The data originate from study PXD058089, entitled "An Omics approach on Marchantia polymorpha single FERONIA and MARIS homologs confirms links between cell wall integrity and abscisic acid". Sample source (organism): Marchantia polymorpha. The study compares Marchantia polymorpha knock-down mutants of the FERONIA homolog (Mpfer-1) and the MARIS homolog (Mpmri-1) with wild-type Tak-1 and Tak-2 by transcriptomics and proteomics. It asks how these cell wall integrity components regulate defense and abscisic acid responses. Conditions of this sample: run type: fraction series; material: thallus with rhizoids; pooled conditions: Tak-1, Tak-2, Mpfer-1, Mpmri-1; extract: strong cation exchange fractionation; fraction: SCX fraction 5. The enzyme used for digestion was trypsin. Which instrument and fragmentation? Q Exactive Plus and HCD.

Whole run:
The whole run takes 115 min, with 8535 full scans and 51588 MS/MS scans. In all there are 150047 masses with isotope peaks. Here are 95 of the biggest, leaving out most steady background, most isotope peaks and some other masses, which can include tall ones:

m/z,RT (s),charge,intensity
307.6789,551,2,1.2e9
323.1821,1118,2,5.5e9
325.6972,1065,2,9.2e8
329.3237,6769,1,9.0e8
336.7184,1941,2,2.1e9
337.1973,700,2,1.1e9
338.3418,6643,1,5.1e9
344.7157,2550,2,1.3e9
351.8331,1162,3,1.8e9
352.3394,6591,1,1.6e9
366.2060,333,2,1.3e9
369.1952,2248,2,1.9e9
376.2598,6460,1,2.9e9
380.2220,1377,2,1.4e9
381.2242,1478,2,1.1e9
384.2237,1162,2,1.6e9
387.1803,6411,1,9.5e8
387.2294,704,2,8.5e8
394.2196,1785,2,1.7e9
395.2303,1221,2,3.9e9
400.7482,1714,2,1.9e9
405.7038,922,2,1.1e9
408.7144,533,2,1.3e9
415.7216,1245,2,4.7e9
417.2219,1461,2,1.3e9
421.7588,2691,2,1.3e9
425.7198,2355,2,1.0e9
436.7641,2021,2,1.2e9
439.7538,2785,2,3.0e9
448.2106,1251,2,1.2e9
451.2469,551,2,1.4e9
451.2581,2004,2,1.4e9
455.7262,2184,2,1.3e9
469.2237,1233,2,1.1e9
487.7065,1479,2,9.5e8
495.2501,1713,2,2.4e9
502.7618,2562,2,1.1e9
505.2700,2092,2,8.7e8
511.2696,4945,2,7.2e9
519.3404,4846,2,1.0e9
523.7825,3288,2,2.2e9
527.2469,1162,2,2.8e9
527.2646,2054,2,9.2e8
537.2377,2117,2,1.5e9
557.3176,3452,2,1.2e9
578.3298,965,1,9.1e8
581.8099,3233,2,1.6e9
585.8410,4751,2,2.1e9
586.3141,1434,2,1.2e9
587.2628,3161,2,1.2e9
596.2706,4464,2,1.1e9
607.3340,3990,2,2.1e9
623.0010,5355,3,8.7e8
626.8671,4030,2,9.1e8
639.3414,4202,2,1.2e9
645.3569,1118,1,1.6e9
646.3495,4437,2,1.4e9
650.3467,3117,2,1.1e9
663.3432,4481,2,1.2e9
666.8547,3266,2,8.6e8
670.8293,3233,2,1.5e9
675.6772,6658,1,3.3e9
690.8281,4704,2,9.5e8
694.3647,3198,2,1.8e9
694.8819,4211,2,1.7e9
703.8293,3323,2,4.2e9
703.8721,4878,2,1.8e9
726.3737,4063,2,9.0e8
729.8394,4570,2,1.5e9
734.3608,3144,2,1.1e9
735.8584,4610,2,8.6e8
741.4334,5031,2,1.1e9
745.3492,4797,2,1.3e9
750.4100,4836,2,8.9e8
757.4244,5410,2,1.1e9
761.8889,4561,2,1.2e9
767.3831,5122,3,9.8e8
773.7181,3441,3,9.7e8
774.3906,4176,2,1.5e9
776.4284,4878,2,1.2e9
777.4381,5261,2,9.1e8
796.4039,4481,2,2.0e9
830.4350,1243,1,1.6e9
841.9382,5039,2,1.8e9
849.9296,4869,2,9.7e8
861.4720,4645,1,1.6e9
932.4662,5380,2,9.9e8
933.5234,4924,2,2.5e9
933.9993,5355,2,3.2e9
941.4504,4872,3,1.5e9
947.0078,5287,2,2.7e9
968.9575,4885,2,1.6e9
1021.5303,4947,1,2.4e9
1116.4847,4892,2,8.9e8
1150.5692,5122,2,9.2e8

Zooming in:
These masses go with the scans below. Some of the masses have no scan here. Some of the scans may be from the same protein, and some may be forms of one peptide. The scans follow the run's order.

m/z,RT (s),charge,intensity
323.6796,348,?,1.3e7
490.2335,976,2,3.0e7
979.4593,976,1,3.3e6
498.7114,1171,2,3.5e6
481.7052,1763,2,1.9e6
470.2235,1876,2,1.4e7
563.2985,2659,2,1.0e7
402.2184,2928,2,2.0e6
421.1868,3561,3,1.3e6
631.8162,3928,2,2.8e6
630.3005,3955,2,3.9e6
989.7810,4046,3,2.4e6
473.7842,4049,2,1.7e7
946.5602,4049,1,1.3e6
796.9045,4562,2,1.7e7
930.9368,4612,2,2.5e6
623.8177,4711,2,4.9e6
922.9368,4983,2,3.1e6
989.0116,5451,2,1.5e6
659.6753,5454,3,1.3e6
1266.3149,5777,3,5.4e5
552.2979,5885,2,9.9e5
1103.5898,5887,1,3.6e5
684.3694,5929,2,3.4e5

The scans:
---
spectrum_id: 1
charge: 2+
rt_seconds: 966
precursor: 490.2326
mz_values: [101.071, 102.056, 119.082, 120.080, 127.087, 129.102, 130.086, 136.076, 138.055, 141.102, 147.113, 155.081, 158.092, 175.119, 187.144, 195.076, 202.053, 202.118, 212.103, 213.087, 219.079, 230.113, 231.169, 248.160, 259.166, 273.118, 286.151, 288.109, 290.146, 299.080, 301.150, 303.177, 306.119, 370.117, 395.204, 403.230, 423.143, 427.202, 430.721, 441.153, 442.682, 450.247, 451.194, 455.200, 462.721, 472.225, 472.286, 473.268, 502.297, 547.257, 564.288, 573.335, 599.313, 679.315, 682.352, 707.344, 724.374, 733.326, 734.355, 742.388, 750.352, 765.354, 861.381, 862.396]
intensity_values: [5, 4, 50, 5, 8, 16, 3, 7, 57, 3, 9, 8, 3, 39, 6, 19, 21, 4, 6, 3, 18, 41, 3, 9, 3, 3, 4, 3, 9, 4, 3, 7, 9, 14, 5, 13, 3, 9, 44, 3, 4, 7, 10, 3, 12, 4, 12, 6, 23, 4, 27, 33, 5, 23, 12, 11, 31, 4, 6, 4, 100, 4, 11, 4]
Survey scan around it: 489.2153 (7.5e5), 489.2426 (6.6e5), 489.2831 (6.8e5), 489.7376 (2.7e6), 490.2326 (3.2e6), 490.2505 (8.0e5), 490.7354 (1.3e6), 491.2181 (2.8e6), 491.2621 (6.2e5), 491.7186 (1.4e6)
Explained peaks:
m/z 750.35: y6
m/z 230.11: b2
m/z 175.12: y1
m/z 564.29: y4
m/z 679.32: y5
m/z 861.38: y7-NH3
m/z 450.25: y3
m/z 303.18: y2
m/z 212.10: b2-H2O
m/z 120.08: immonium F
m/z 101.07: immonium Q
m/z 286.15: y2-NH3
m/z 202.12: a2
m/z 547.26: y4-NH3
m/z 733.33: y6-NH3
m/z 301.15: b3
m/z 158.09: y1-NH3
m/z 213.09: b2-NH3
Proposed peptide: TQADNFQR (0.99)
Source protein: Uncharacterized protein (Mp_7g07410, A0AAF6BX29)

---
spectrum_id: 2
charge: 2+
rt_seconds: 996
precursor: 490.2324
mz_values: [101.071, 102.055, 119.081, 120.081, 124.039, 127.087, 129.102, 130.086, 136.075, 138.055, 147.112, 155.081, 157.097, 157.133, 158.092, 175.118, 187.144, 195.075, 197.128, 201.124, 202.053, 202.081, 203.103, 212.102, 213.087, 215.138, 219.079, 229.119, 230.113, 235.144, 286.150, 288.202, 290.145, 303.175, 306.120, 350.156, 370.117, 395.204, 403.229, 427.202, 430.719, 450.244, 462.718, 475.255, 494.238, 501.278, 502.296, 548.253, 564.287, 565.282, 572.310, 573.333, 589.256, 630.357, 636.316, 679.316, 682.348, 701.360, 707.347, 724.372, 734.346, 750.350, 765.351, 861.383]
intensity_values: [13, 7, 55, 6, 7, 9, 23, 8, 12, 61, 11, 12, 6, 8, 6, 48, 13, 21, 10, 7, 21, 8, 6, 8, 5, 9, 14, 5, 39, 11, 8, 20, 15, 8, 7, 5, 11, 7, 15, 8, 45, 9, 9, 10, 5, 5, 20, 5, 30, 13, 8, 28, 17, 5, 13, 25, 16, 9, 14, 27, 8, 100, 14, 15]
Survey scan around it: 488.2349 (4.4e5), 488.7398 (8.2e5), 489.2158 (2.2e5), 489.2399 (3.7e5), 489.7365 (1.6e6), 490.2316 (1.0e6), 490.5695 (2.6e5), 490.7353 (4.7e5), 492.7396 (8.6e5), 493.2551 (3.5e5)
The same precursor as scan 1. Recurring here: that scan's b2, y1, y2, y3, y4, y5 and y6.
Explained peaks:
m/z 750.35: y6
m/z 175.12: y1
m/z 230.11: b2
m/z 564.29: y4
m/z 679.32: y5
m/z 861.38: y7-NH3
m/z 101.07: immonium Q
m/z 450.24: y3
m/z 212.10: b2-H2O
m/z 286.15: y2-NH3
m/z 303.18: y2
m/z 158.09: y1-NH3
m/z 120.08: immonium F
m/z 213.09: b2-NH3
Proposed peptide: TQADNFQR (0.99)
Source protein: Uncharacterized protein (Mp_7g07410, A0AAF6BX29)

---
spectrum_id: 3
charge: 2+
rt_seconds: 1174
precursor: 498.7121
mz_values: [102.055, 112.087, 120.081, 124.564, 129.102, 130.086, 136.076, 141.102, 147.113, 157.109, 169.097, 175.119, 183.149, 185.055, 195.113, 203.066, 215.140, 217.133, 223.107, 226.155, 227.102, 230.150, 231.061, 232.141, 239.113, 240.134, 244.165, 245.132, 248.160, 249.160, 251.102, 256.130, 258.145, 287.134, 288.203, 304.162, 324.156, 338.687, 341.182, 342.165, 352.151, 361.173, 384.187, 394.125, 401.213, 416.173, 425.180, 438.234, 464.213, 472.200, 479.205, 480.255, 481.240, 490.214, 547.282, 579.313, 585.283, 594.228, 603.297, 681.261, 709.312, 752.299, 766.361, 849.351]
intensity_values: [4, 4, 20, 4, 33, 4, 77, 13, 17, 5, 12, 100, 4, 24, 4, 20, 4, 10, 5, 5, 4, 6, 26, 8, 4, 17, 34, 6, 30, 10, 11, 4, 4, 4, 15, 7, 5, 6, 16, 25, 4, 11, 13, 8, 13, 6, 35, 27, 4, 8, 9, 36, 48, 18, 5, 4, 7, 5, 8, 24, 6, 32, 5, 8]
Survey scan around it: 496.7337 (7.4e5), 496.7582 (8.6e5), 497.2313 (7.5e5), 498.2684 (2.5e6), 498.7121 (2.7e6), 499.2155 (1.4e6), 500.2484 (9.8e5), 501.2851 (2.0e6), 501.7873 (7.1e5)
Explained peaks:
m/z 175.12: y1
m/z 425.18: y8^2
m/z 752.30: y7
m/z 681.26: y6
m/z 120.08: immonium F
m/z 217.13: a2
m/z 479.21: y4
m/z 849.35: y8
m/z 232.14: y2
m/z 416.17: y8-H2O^2
m/z 157.11: y1-H2O
m/z 594.23: y5
m/z 112.09: immonium R-NH3
m/z 256.13: int(PAS)
Proposed peptide: FPASDSC(+57.02)GR (0.99)
Source protein: Galactose oxidase-like Early set domain-containing protein (AXG93_4804s1150, A0A176VMA7)

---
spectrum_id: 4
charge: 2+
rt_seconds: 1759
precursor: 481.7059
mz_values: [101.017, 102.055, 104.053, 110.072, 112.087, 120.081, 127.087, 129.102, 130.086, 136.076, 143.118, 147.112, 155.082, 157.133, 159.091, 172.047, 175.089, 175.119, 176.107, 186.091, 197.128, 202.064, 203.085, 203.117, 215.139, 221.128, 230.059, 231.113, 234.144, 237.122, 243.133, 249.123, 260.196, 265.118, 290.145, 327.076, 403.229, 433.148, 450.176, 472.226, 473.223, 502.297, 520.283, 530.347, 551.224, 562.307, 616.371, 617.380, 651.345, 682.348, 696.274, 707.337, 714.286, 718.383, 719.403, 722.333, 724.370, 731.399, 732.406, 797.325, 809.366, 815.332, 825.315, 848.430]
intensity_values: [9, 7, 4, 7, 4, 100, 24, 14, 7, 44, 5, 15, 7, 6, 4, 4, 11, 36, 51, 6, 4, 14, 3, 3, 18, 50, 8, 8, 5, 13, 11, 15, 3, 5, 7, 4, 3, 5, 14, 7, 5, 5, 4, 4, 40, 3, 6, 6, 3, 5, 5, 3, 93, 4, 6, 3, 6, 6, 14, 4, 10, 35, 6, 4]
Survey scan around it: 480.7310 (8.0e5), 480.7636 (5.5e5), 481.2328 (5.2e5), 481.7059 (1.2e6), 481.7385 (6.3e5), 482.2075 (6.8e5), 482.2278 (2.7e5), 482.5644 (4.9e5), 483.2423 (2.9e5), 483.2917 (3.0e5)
Explained peaks:
m/z 120.08: immonium F
m/z 714.29: y5
m/z 221.13: a2
m/z 136.08: immonium Y
m/z 551.22: y4
m/z 175.12: y1
m/z 815.33: y6
m/z 249.12: b2
m/z 450.18: y3
m/z 237.12: int(TY-CO)
m/z 231.11: b2-H2O
m/z 290.15: y2
m/z 265.12: int(TY)
m/z 433.15: y3-NH3
m/z 696.27: y5-H2O
m/z 797.33: y6-H2O
m/z 112.09: immonium R-NH3
Proposed peptide: FTYTC(+57.02)DR (0.99)
Source protein: Uncharacterized protein (Mp_7g07410, A0AAF6BX29)

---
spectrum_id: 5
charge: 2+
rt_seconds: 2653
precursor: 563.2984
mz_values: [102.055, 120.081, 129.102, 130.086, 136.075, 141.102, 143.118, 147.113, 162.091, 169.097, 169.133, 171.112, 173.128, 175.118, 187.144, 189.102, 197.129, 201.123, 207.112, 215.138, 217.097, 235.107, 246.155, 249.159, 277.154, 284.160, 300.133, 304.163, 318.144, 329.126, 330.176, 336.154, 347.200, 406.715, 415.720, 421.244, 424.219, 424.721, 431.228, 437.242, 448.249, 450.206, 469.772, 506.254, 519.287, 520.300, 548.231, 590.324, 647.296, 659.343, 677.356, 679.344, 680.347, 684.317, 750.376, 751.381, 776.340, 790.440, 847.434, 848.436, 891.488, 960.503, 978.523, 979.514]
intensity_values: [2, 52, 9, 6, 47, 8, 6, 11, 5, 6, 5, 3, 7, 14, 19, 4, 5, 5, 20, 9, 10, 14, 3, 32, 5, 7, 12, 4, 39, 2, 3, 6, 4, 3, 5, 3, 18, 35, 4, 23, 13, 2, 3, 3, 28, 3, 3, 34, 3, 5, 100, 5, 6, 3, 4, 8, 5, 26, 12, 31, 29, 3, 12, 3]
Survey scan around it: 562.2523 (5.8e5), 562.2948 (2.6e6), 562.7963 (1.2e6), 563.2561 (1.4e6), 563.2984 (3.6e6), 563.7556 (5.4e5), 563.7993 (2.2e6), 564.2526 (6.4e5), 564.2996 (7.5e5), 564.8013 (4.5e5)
Explained peaks:
m/z 677.36: y7
m/z 120.08: immonium F
m/z 318.14: b3-H2O
m/z 590.32: y6
m/z 891.49: y9
m/z 519.29: y5
m/z 790.44: y8
m/z 437.24: y9-H2O^2
m/z 207.11: a2
m/z 187.14: int(TL-CO)
m/z 175.12: y1
m/z 235.11: b2
m/z 448.25: y4
m/z 978.52: y10
m/z 217.10: b2-H2O
m/z 215.14: int(TL)
m/z 173.13: int(LS-CO)
m/z 336.15: b3
m/z 197.13: int(TL-H2O)
m/z 201.12: int(LS)
m/z 659.34: y7-H2O
m/z 347.20: y3
m/z 431.23: b4-H2O
m/z 246.16: y2
m/z 330.18: y3-NH3
m/z 960.50: y10-H2O
Proposed peptide: FSTLSAATTAR (0.99)
Source protein: Galactose oxidase-like Early set domain-containing protein (AXG93_4804s1150, A0A176VMA7)

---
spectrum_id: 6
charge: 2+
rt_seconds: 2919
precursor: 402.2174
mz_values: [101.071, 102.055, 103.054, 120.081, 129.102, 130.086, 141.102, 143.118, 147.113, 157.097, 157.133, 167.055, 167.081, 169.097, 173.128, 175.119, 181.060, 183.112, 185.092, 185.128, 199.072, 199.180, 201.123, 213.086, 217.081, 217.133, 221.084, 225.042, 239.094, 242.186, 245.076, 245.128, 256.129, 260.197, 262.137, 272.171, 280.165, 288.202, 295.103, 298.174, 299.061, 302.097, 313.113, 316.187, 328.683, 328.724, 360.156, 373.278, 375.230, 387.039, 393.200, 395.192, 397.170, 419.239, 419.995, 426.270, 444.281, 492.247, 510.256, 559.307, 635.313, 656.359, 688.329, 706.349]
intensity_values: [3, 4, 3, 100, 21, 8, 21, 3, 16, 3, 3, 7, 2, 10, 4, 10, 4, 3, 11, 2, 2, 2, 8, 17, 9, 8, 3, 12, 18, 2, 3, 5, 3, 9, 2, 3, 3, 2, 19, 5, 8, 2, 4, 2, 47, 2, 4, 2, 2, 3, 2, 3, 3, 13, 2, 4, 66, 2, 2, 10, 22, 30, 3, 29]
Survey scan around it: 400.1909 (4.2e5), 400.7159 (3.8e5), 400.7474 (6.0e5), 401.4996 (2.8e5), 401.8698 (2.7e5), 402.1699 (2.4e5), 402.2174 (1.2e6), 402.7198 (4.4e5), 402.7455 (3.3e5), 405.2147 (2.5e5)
Explained peaks:
m/z 120.08: immonium F
m/z 444.28: y4
m/z 328.68: y6^2
m/z 656.36: y6
m/z 129.10: y1-H2O
m/z 213.09: int(PD)
m/z 147.11: y1
m/z 185.09: int(PS)
m/z 559.31: y5
m/z 260.20: y2
m/z 130.09: y1-NH3
m/z 217.13: a2
m/z 201.12: int(SL)
m/z 245.13: b2
m/z 298.17: int(PSL)
m/z 426.27: y4-H2O
m/z 360.16: b3
m/z 173.13: int(SL-CO)
m/z 183.11: int(SL-H2O)
m/z 397.17: int(PDPS)
m/z 280.17: int(PSL-H2O)
m/z 157.10: int(PS-CO)
m/z 167.08: int(PS-H2O)
m/z 510.26: int(PDPSL)
m/z 242.19: y2-H2O
Proposed peptide: FPDPSLK (0.98)
Source protein: Dehydroascorbate reductase (Mp_3g09320, A0AAF6AZ00)

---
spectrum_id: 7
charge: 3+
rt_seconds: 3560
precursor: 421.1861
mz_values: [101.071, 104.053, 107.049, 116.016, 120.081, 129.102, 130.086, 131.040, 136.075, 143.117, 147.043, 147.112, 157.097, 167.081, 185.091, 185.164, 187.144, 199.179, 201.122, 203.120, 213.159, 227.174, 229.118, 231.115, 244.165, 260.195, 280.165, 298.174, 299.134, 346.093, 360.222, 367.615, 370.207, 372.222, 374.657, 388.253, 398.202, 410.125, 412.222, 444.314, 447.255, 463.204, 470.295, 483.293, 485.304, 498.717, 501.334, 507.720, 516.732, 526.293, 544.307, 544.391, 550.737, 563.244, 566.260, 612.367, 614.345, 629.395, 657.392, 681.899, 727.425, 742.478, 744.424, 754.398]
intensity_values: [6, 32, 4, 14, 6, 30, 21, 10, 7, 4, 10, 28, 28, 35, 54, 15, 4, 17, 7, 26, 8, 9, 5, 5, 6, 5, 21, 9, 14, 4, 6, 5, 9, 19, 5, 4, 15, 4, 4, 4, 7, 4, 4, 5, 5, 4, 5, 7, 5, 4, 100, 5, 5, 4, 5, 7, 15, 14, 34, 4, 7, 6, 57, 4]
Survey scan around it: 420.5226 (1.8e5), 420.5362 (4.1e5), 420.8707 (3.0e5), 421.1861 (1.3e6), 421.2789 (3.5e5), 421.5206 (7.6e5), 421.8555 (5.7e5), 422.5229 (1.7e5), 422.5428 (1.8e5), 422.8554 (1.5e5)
Explained peaks: nothing assigned
Proposed peptide: unknown

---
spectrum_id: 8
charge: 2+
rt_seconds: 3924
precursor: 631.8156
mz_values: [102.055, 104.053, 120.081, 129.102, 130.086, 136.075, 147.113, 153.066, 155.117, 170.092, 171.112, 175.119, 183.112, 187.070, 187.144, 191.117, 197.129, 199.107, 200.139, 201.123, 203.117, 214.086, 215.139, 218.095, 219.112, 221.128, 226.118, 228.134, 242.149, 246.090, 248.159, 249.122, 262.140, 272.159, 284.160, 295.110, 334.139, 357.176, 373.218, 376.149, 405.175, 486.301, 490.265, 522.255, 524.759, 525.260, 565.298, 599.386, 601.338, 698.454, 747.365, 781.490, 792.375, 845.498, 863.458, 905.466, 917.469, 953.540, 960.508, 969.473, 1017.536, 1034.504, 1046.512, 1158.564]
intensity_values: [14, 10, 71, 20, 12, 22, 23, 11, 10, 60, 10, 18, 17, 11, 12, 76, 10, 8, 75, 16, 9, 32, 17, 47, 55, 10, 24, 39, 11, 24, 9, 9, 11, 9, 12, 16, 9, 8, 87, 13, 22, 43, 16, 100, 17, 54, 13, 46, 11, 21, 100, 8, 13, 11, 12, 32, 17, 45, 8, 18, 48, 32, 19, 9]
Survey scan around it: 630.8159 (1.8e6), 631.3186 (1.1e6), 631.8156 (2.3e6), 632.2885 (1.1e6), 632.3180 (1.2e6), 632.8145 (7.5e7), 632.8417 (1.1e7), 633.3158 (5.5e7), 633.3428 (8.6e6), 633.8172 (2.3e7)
Explained peaks:
m/z 373.22: y3
m/z 1017.54: y9
m/z 218.10: a2
m/z 599.39: y5
m/z 953.54: y9-CH4SO
m/z 486.30: y4
m/z 246.09: b2
m/z 698.45: y6
m/z 175.12: y1
m/z 104.05: immonium M
m/z 781.49: y7-CH4SO
m/z 960.51: y8
Proposed peptide: NMGDM(+15.99)VLLPTR (0.99)
Source protein: Galactose oxidase-like Early set domain-containing protein (AXG93_4804s1150, A0A176VMA7)
Likely interfering peptide: AFEGIPQPYDK [z=2] - y1 147.11, b2 219.11, y2 262.14, b4 405.18, y4 522.26, y6 747.37, y8 917.47, y9 1046.51

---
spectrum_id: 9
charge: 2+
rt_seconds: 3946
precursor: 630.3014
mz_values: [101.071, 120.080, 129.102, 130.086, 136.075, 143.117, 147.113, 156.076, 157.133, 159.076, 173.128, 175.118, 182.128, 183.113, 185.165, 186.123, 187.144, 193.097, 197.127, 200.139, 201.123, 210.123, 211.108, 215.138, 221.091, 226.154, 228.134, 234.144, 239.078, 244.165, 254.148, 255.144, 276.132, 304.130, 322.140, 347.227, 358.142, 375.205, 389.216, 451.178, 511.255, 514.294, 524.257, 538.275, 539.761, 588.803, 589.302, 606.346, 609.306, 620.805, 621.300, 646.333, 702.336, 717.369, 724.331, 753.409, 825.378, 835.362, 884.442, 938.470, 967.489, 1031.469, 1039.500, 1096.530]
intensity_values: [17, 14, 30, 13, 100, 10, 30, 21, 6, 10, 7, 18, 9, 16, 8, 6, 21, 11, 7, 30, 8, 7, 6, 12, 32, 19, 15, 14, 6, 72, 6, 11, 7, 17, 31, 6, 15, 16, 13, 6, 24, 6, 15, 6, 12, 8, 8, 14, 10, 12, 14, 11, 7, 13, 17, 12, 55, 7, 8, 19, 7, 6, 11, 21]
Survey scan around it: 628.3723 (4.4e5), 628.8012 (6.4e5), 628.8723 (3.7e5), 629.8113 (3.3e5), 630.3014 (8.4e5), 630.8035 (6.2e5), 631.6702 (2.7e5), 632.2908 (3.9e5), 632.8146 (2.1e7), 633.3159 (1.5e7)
Explained peaks:
m/z 136.08: immonium Y
m/z 244.17: y2
m/z 825.38: y7
m/z 221.09: b2
m/z 322.14: b3
m/z 147.11: y1
m/z 129.10: y1-H2O
m/z 511.26: y9-H2O^2
m/z 187.14: int(TL-CO)
m/z 1096.53: y10
m/z 226.15: y2-H2O
m/z 938.47: y8
m/z 304.13: b3-H2O
m/z 724.33: y6
m/z 375.21: y3
m/z 621.30: p-H2O^2
m/z 130.09: y1-NH3
m/z 215.14: int(TL)
m/z 539.76: y10-H2O^2
m/z 1039.50: y9
m/z 193.10: a2
m/z 609.31: y5
m/z 159.08: int(GT)
m/z 197.13: int(TL-H2O)
m/z 538.28: y4
m/z 451.18: int(TDAY)
Proposed peptide: YGTLTDAYMPK (0.99)
Source protein: RRM domain-containing protein (AXG93_2789s1050, A0A176W9Z5)

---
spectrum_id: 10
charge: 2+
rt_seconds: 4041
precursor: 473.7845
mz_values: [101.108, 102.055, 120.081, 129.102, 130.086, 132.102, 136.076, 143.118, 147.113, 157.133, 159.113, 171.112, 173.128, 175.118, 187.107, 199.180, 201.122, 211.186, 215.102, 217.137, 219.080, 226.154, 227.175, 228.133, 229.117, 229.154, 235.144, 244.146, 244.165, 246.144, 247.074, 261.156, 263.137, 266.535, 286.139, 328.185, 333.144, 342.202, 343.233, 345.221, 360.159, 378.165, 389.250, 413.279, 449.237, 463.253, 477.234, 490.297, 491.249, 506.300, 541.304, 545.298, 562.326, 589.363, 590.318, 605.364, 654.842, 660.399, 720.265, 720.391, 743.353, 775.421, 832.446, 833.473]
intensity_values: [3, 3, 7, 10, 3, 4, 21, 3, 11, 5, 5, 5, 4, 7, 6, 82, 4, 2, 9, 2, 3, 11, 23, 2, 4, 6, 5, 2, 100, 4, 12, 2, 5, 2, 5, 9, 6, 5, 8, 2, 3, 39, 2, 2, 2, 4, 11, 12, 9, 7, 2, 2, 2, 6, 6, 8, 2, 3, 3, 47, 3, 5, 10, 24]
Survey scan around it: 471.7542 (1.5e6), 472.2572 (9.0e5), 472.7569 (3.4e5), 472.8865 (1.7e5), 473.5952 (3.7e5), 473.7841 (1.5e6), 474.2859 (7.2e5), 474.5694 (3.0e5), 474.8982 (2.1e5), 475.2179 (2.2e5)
Explained peaks:
m/z 244.17: y2
m/z 199.18: a2
m/z 720.39: y6
m/z 378.17: int(DVY)
m/z 833.47: y7
m/z 227.18: b2
m/z 136.08: immonium Y
m/z 147.11: y1
m/z 226.15: y2-H2O
m/z 477.23: int(DVYV)
m/z 129.10: y1-H2O
m/z 491.25: int(LDVY)
m/z 215.10: int(DV)
m/z 328.19: int(LDV)
m/z 605.36: y5
m/z 343.23: y3
m/z 506.30: y4
m/z 187.11: int(DV-CO)
m/z 342.20: b3
m/z 235.14: int(VY-CO)
m/z 263.14: int(VY)
m/z 229.12: int(LD)
m/z 201.12: int(LD-CO)
m/z 130.09: y1-NH3
m/z 101.11: immonium K
Proposed peptide: ILDVYVPK (0.99)
Source protein: RRM domain-containing protein (AXG93_2789s1050, A0A176W9Z5)

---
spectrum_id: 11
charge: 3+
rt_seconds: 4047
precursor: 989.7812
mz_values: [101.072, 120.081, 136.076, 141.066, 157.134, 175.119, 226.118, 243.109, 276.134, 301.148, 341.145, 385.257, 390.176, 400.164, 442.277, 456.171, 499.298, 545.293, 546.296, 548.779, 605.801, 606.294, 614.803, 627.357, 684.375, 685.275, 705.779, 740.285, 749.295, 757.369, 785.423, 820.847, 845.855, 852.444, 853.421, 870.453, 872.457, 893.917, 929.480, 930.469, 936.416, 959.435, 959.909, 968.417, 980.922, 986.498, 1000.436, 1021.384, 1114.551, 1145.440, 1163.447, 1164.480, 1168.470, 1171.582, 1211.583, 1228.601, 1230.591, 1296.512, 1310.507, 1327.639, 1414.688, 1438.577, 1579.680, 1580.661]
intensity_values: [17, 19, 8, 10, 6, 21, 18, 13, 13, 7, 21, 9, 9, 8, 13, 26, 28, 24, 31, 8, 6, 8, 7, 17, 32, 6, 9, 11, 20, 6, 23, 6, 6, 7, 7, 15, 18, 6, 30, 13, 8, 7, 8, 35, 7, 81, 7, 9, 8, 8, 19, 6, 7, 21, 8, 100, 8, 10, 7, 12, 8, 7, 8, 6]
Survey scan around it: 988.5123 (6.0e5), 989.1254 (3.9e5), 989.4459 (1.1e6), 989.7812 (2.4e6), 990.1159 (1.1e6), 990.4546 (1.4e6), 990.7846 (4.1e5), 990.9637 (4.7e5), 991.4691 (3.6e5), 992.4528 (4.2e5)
Explained peaks:
m/z 1228.60: y15
m/z 986.50: y12
m/z 684.38: y8
m/z 929.48: y11
m/z 499.30: y5
m/z 456.17: int(PQDD)
m/z 785.42: y9
m/z 175.12: y1
m/z 1171.58: y14
m/z 341.15: int(PQD)
m/z 1163.45: b13
m/z 120.08: immonium F
m/z 872.46: y10
m/z 226.12: int(PQ)
m/z 101.07: immonium Q
m/z 627.36: y7
m/z 442.28: y4
m/z 243.11: int(QN)
m/z 276.13: int(FQ)
m/z 385.26: y3
m/z 390.18: int(FQN)
m/z 1114.55: y13
m/z 136.08: immonium Y
m/z 1414.69: y17
m/z 548.78: y13-H2O^2
m/z 606.29: y15-NH3^2
m/z 1145.44: b13-H2O
m/z 1211.58: y15-NH3
m/z 1310.51: b14
m/z 301.15: int(NSV)
m/z 614.80: y15^2
m/z 1438.58: b15
m/z 893.92: y20-NH3^2
m/z 685.28: b7
m/z 605.80: y15-H2O^2
Proposed peptide: AAPQDDSGGGSGYFQNSVGGQGGSTGGAGGPLR selected as M+1 (0.98)
Source protein: RRM domain-containing protein (AXG93_2789s1050, A0A176W9Z5)

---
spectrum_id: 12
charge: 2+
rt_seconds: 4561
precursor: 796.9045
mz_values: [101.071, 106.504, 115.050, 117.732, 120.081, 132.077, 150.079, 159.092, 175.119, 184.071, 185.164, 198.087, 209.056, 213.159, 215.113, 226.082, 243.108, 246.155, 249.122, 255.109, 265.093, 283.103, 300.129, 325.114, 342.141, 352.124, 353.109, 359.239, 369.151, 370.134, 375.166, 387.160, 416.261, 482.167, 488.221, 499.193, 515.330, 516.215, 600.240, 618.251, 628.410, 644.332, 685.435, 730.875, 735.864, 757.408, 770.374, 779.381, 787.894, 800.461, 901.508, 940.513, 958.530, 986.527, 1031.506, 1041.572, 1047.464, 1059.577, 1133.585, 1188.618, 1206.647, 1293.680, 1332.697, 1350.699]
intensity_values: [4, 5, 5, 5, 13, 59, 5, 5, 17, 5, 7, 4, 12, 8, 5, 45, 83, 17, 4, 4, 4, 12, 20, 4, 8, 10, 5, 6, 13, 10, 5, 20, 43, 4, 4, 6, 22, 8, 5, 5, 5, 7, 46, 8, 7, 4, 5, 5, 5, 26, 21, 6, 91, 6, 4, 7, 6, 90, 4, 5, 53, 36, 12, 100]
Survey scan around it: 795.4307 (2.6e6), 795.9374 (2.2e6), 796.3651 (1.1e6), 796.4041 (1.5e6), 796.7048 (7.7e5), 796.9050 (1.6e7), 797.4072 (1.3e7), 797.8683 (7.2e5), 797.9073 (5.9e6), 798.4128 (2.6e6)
Explained peaks:
m/z 1350.70: y14
m/z 958.53: y10
m/z 1059.58: y11
m/z 243.11: b2
m/z 1206.65: y12
m/z 685.44: y7
m/z 226.08: b2-NH3
m/z 416.26: y4
m/z 1293.68: y13
m/z 800.46: y8
m/z 515.33: y5
m/z 901.51: y9
m/z 300.13: b3
m/z 387.16: b4
m/z 246.16: y2
m/z 175.12: y1
m/z 120.08: immonium F
m/z 369.15: b4-H2O
m/z 283.10: b3-NH3
m/z 1332.70: y14-H2O
m/z 370.13: b4-NH3
m/z 213.16: int(LV)
m/z 516.22: b5-H2O
m/z 730.88: y15-H2O^2
m/z 185.16: int(LV-CO)
m/z 1041.57: y11-H2O
m/z 940.51: y10-H2O
m/z 359.24: y3
m/z 628.41: y6
m/z 618.25: b6-NH3
m/z 215.11: a2
m/z 787.89: p-H2O^2
m/z 101.07: immonium Q
m/z 249.12: int(FT)
Proposed peptide: NQGSFTGTDGLVGLAR (0.99)
Source protein: Peptidase A1 domain-containing protein (AXG93_2675s1150, A0A176VQW7)

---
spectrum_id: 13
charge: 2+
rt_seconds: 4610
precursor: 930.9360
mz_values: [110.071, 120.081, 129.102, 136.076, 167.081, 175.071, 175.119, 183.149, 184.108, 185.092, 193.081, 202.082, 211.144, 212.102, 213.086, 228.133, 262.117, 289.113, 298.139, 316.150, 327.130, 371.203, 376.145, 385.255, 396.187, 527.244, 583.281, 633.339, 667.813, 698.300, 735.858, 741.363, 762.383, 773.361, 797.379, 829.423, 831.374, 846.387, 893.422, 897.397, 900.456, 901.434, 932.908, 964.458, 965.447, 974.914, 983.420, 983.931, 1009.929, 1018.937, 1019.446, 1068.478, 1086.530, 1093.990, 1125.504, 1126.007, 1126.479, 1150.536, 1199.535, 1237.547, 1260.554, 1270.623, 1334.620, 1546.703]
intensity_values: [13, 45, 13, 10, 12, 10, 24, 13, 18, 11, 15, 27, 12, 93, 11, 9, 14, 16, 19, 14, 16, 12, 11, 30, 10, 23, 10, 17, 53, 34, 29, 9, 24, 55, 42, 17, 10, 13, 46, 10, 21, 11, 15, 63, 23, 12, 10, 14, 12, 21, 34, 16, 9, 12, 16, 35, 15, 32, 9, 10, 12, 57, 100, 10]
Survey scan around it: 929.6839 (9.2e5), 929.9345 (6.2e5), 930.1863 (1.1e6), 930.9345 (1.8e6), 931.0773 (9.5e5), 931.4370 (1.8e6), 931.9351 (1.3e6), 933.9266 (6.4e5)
Explained peaks:
m/z 1334.62: y11
m/z 964.46: y8
m/z 1270.62: y11-CH4SO
m/z 773.36: y13^2
m/z 667.81: y11^2
m/z 893.42: y7
m/z 1150.54: y9
m/z 385.26: y3
m/z 762.38: y6
m/z 175.12: y1
m/z 527.24: b5
m/z 900.46: y8-CH4SO
m/z 298.14: b3-H2O
m/z 633.34: y5
m/z 829.42: y7-CH4SO
m/z 327.13: int(DPN)
m/z 316.15: b3
m/z 396.19: int(PNPS)
m/z 741.36: y13-CH4SO^2
Proposed peptide: VTDPNPSWAMETM(+15.99)PLR (0.99)
Source protein: Galactose oxidase-like Early set domain-containing protein (AXG93_4804s1150, A0A176VMA7)

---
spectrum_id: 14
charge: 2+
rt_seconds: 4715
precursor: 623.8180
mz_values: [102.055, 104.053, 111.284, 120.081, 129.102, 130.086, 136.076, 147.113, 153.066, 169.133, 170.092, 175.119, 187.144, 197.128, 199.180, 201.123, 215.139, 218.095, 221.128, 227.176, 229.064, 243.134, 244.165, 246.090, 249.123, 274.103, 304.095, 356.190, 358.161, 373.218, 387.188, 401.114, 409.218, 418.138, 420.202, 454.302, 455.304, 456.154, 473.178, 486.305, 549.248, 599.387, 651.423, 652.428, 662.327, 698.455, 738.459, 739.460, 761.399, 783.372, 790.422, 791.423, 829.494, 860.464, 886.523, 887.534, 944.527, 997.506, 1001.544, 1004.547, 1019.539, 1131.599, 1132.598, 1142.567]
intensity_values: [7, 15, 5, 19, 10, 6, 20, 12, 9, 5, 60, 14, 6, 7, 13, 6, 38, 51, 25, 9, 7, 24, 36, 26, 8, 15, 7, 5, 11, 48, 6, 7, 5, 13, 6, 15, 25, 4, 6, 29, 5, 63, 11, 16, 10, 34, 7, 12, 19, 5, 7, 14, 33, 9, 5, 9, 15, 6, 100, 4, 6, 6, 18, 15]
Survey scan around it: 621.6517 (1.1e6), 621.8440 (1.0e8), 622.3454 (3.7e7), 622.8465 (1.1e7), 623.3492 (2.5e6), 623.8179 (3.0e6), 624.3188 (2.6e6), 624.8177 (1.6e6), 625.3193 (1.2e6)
Relative to scan 8, the neutral mass is about 16.00 Da lighter. Shared peaks include that scan's b2, y1, y3, y4, y5 and y6. Shifted by that mass: scan 8's y8 to 944.53, y9 to 1001.54.
Explained peaks:
m/z 1001.54: y9
m/z 599.39: y5
m/z 218.10: a2
m/z 373.22: y3
m/z 698.46: y6
m/z 829.49: y7
m/z 486.31: y4
m/z 246.09: b2
m/z 944.53: y8
m/z 104.05: immonium M
m/z 175.12: y1
m/z 199.18: int(LL-CO)
m/z 418.14: b4
m/z 227.18: int(LL)
m/z 401.11: b4-NH3
m/z 304.10: int(MGD)
m/z 229.06: b2-NH3
m/z 356.19: y3-NH3
Proposed peptide: NMGDMVLLPTR (0.99)
Source protein: Galactose oxidase-like Early set domain-containing protein (AXG93_4804s1150, A0A176VMA7)

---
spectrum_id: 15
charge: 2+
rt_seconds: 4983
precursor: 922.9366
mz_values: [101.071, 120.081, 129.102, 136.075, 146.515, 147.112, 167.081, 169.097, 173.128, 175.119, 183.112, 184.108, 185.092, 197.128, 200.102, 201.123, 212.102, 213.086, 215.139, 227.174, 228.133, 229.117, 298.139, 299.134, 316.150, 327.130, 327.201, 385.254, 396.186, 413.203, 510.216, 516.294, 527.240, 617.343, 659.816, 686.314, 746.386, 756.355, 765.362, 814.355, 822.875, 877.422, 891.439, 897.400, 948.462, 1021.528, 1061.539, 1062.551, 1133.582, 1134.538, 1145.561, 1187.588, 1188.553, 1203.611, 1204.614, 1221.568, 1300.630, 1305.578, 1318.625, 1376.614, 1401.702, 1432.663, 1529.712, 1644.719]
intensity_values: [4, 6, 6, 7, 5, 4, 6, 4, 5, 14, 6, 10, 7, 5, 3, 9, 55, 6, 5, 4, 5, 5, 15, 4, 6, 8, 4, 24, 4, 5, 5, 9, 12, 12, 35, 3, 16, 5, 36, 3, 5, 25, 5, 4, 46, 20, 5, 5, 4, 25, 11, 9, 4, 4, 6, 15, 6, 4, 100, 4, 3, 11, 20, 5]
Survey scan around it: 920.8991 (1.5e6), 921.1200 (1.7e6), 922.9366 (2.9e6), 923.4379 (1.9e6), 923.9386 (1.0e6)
Relative to scan 13, the neutral mass is about 16.00 Da lighter. Shared peaks include that scan's b3, b5, y1 and y3. Moved by the same mass: that scan's y5 to 617.34, y6 to 746.39, y7 to 877.42, y8 to 948.46, y9 to 1134.54.
Explained peaks:
m/z 1318.63: y11
m/z 212.10: int(PN)
m/z 948.46: y8
m/z 765.36: y13^2
m/z 659.82: y11^2
m/z 877.42: y7
m/z 1134.54: y9
m/z 385.25: y3
m/z 1529.71: y13
m/z 746.39: y6
m/z 298.14: b3-H2O
m/z 1221.57: y10
m/z 175.12: y1
m/z 617.34: y5
m/z 527.24: b5
m/z 1432.66: y12
m/z 184.11: int(PN-CO)
m/z 201.12: b2
m/z 516.29: y4
m/z 327.13: int(DPN)
m/z 185.09: int(PS)
m/z 183.11: b2-H2O
m/z 167.08: int(PS-H2O)
m/z 213.09: int(DP)
m/z 316.15: b3
m/z 510.22: b5-NH3
m/z 173.13: a2
m/z 822.88: y14^2
m/z 756.36: y13-H2O^2
m/z 413.20: b4
m/z 396.19: int(PNPS)
m/z 897.40: b8
m/z 299.13: int(NPS)
m/z 814.36: y14-NH3^2
Proposed peptide: VTDPNPSWAMETMPLR (0.99)
Source protein: Galactose oxidase-like Early set domain-containing protein (AXG93_4804s1150, A0A176VMA7)

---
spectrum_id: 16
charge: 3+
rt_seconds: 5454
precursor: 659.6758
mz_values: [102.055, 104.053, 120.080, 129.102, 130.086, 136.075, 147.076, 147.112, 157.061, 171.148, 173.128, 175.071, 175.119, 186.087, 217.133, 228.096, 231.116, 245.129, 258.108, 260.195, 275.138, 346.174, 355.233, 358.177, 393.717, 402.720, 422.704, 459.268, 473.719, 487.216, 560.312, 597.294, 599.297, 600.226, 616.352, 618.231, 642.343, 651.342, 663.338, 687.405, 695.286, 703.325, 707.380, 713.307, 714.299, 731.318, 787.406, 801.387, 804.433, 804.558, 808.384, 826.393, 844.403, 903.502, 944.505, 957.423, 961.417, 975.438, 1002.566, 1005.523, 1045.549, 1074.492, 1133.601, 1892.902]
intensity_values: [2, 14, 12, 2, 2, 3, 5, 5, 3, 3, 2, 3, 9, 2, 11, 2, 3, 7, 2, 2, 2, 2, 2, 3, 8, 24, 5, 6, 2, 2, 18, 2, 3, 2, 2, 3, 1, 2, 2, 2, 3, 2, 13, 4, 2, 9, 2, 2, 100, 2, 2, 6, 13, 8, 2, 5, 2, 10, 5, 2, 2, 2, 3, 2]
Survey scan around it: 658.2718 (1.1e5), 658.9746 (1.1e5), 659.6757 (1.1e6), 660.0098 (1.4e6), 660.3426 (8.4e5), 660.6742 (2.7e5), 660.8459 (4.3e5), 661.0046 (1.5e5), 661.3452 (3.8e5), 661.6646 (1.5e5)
Explained peaks:
m/z 804.43: y7
m/z 402.72: y7^2
m/z 560.31: y5
m/z 104.05: immonium M
m/z 844.40: b8
m/z 707.38: y6
m/z 120.08: immonium F
m/z 975.44: b9
m/z 731.32: b7
m/z 175.12: y1
m/z 903.50: y8
m/z 393.72: y7-H2O^2
m/z 245.13: int(LM)
m/z 459.27: y4
m/z 826.39: b8-H2O
m/z 1002.57: y9
m/z 147.08: a2
m/z 957.42: b9-H2O
m/z 713.31: b7-H2O
m/z 618.23: b6
m/z 175.07: b2
m/z 1133.60: y10
m/z 157.06: b2-H2O
m/z 231.12: int(MV)
m/z 102.06: immonium E
m/z 228.10: b3-H2O
m/z 787.41: y7-NH3
m/z 186.09: int(GQ)
m/z 703.33: a7
m/z 346.17: int(PFT)
m/z 600.23: b6-H2O
m/z 714.30: b7-NH3
m/z 258.11: int(EQ)
m/z 355.23: int(QLL)
Proposed peptide: SSADEQLLMVVPFTGQVR (0.99)
Source protein: PITH domain-containing protein (Mp_5g06260, A0AAF6BFI5)

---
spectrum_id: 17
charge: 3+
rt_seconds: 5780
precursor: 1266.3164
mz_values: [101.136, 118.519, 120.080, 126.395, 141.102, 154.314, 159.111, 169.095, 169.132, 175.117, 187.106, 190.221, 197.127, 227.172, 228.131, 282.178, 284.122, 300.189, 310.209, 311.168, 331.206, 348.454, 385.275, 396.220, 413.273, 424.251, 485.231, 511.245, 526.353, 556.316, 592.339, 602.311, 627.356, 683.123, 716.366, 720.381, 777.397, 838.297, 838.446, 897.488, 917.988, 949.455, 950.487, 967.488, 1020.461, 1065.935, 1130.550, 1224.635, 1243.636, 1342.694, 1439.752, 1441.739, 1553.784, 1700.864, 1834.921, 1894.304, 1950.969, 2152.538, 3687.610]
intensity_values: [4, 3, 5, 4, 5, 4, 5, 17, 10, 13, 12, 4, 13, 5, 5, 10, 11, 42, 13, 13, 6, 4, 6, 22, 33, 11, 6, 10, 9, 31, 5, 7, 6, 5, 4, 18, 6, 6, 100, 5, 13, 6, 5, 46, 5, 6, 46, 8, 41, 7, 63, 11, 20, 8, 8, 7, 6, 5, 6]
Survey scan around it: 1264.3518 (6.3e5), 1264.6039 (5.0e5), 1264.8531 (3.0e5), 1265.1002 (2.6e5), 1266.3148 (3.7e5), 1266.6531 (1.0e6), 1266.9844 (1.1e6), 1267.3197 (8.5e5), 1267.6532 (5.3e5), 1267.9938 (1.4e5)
Explained peaks:
m/z 838.45: y8
m/z 1439.75: y13
m/z 967.49: y9
m/z 1130.55: y10
m/z 300.19: b3
m/z 1243.64: y11
m/z 413.27: b4
m/z 556.32: y5
m/z 396.22: int(PALN)
m/z 1553.78: y14
m/z 720.38: y13^2
m/z 169.10: b2-H2O
m/z 197.13: int(PV)
m/z 917.99: y17^2
m/z 310.21: int(PVL)
m/z 311.17: int(NPV)
m/z 175.12: y1
m/z 187.11: b2
m/z 284.12: int(DPA)
m/z 424.25: int(LNPV)
m/z 169.13: int(PV-CO)
m/z 282.18: b3-H2O
m/z 526.35: b5
m/z 1700.86: b18
m/z 1224.64: b13
m/z 1342.69: y12
m/z 602.31: int(PVLYE)
m/z 627.36: y6
m/z 331.21: y3
m/z 385.28: a4
m/z 777.40: y14^2
m/z 120.08: immonium F
m/z 897.49: b9
m/z 227.17: int(LI)
m/z 159.11: a2
m/z 592.34: int(PALNPV)
m/z 228.13: int(LN)
Proposed peptide: SVLIIN(+0.98)GAQAGAQGFSNAFDPALNPVLYEPNAPQGVR (0.85); or SVLIINGAQ(+0.98)AGAQGFSNAFDPALNPVLYEPNAPQGVR (0.05)
Source protein: Galactose oxidase-like Early set domain-containing protein (AXG93_4804s1150, A0A176VMA7)

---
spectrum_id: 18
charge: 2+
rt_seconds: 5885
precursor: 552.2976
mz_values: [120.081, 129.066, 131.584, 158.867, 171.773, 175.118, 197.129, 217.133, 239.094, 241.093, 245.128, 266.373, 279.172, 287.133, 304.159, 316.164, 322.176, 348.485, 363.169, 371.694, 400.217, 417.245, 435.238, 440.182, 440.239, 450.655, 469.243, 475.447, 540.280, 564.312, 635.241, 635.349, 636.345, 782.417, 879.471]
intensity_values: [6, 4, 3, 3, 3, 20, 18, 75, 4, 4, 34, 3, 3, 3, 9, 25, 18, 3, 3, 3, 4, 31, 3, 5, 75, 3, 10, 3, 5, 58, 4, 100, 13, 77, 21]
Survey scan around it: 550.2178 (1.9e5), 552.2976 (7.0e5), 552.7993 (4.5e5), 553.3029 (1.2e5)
Explained peaks:
m/z 635.35: y5
m/z 782.42: y6
m/z 440.24: y7^2
m/z 217.13: int(PF-CO)
m/z 564.31: y4
m/z 245.13: int(PF)
m/z 417.25: y3
m/z 316.16: int(PFA)
m/z 879.47: y7
m/z 175.12: y1
m/z 197.13: a2
m/z 322.18: b3
m/z 469.24: b4
m/z 304.16: y2
m/z 120.08: immonium F
m/z 540.28: b5
m/z 400.22: y3-NH3
m/z 287.13: y2-NH3
Proposed peptide: (-17.03)-QIPFAFLER (0.99)
Source protein: Uncharacterized protein (Mp_7g07410, A0AAF6BX29)

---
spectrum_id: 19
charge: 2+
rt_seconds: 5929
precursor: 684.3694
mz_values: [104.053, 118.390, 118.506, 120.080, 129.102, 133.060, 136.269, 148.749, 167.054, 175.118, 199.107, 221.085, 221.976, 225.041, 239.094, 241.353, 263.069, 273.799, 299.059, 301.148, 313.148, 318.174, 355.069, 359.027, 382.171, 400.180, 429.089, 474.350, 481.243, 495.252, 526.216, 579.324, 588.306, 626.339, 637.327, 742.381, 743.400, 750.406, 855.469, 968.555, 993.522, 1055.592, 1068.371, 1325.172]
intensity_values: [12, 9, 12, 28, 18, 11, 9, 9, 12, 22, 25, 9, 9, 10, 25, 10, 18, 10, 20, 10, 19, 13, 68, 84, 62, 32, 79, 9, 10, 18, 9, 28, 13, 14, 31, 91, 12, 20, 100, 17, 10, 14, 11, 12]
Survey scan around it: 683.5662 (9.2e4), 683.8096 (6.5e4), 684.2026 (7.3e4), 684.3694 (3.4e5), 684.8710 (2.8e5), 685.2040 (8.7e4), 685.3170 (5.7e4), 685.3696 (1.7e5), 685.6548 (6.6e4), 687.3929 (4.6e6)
Explained peaks:
m/z 855.47: y7
m/z 742.38: y6
m/z 382.17: b4-H2O
m/z 400.18: b4
m/z 120.08: immonium F
m/z 579.32: y5
m/z 199.11: b2
m/z 175.12: y1
m/z 313.15: b3
m/z 495.25: b5-H2O
m/z 968.56: y8
m/z 1055.59: y9
m/z 626.34: b6
m/z 301.15: int(VNS)
Proposed peptide: (+42.01)-GVNSLIYSFVAR (0.99)
Source protein: Uncharacterized protein (Mp_7g07410, A0AAF6BX29)

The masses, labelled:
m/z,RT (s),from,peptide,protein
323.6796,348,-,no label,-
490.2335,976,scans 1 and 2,TQADNFQR,Uncharacterized protein (A0AAF6BX29)
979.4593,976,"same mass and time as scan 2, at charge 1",TQADNFQR,Uncharacterized protein (A0AAF6BX29)
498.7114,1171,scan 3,FPASDSC(+57.02)GR,Galactose oxidase-like Early set domain-containing protein (A0A176VMA7)
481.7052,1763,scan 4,FTYTC(+57.02)DR,Uncharacterized protein (A0AAF6BX29)
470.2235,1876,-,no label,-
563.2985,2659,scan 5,FSTLSAATTAR,Galactose oxidase-like Early set domain-containing protein (A0A176VMA7)
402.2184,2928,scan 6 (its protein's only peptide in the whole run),FPDPSLK,Dehydroascorbate reductase (A0AAF6AZ00) (rests on one peptide)
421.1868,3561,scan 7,no label,-
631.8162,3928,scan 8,NMGDM(+15.99)VLLPTR,Galactose oxidase-like Early set domain-containing protein (A0A176VMA7)
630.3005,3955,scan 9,YGTLTDAYMPK,RRM domain-containing protein (A0A176W9Z5)
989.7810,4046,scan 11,AAPQDDSGGGSGYFQNSVGGQGGSTGGAGGPLR selected as M+1,RRM domain-containing protein (A0A176W9Z5)
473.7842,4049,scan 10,ILDVYVPK,RRM domain-containing protein (A0A176W9Z5)
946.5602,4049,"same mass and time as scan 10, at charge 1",ILDVYVPK,RRM domain-containing protein (A0A176W9Z5)
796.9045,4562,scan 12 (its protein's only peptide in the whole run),NQGSFTGTDGLVGLAR,Peptidase A1 domain-containing protein (A0A176VQW7) (rests on one peptide)
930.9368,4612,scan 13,VTDPNPSWAMETM(+15.99)PLR,Galactose oxidase-like Early set domain-containing protein (A0A176VMA7)
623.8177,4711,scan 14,NMGDMVLLPTR,Galactose oxidase-like Early set domain-containing protein (A0A176VMA7)
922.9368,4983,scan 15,VTDPNPSWAMETMPLR,Galactose oxidase-like Early set domain-containing protein (A0A176VMA7)
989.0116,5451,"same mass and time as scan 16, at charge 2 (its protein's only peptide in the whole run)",SSADEQLLMVVPFTGQVR,PITH domain-containing protein (A0AAF6BFI5) (rests on one peptide)
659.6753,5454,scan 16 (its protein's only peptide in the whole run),SSADEQLLMVVPFTGQVR,PITH domain-containing protein (A0AAF6BFI5) (rests on one peptide)
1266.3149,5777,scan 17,SVLIIN(+0.98)GAQAGAQGFSNAFDPALNPVLYEPNAPQGVR (site uncertain),Galactose oxidase-like Early set domain-containing protein (A0A176VMA7)
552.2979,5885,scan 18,(-17.03)-QIPFAFLER,Uncharacterized protein (A0AAF6BX29)
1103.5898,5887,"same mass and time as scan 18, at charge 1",(-17.03)-QIPFAFLER,Uncharacterized protein (A0AAF6BX29)
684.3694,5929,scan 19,(+42.01)-GVNSLIYSFVAR,Uncharacterized protein (A0AAF6BX29)

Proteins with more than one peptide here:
- Scans 1, 2, 4, 18 and 19: 4 peptides of Uncharacterized protein (Mp_7g07410, A0AAF6BX29). These scans cover residues 2-13, 46-52, 76-84 and 187-194 of its 236 residues.
- Scans 3, 5, 8, 13, 14, 15 and 17: 5 peptides of Galactose oxidase-like Early set domain-containing protein (AXG93_4804s1150, A0A176VMA7). These scans cover residues 312-320, 323-338 and 340-398 of its 562 residues.
- Scans 9, 10 and 11: 3 peptides of RRM domain-containing protein (AXG93_2789s1050, A0A176W9Z5). These scans cover residues 117-127, 319-326 and 367-399 of its 455 residues.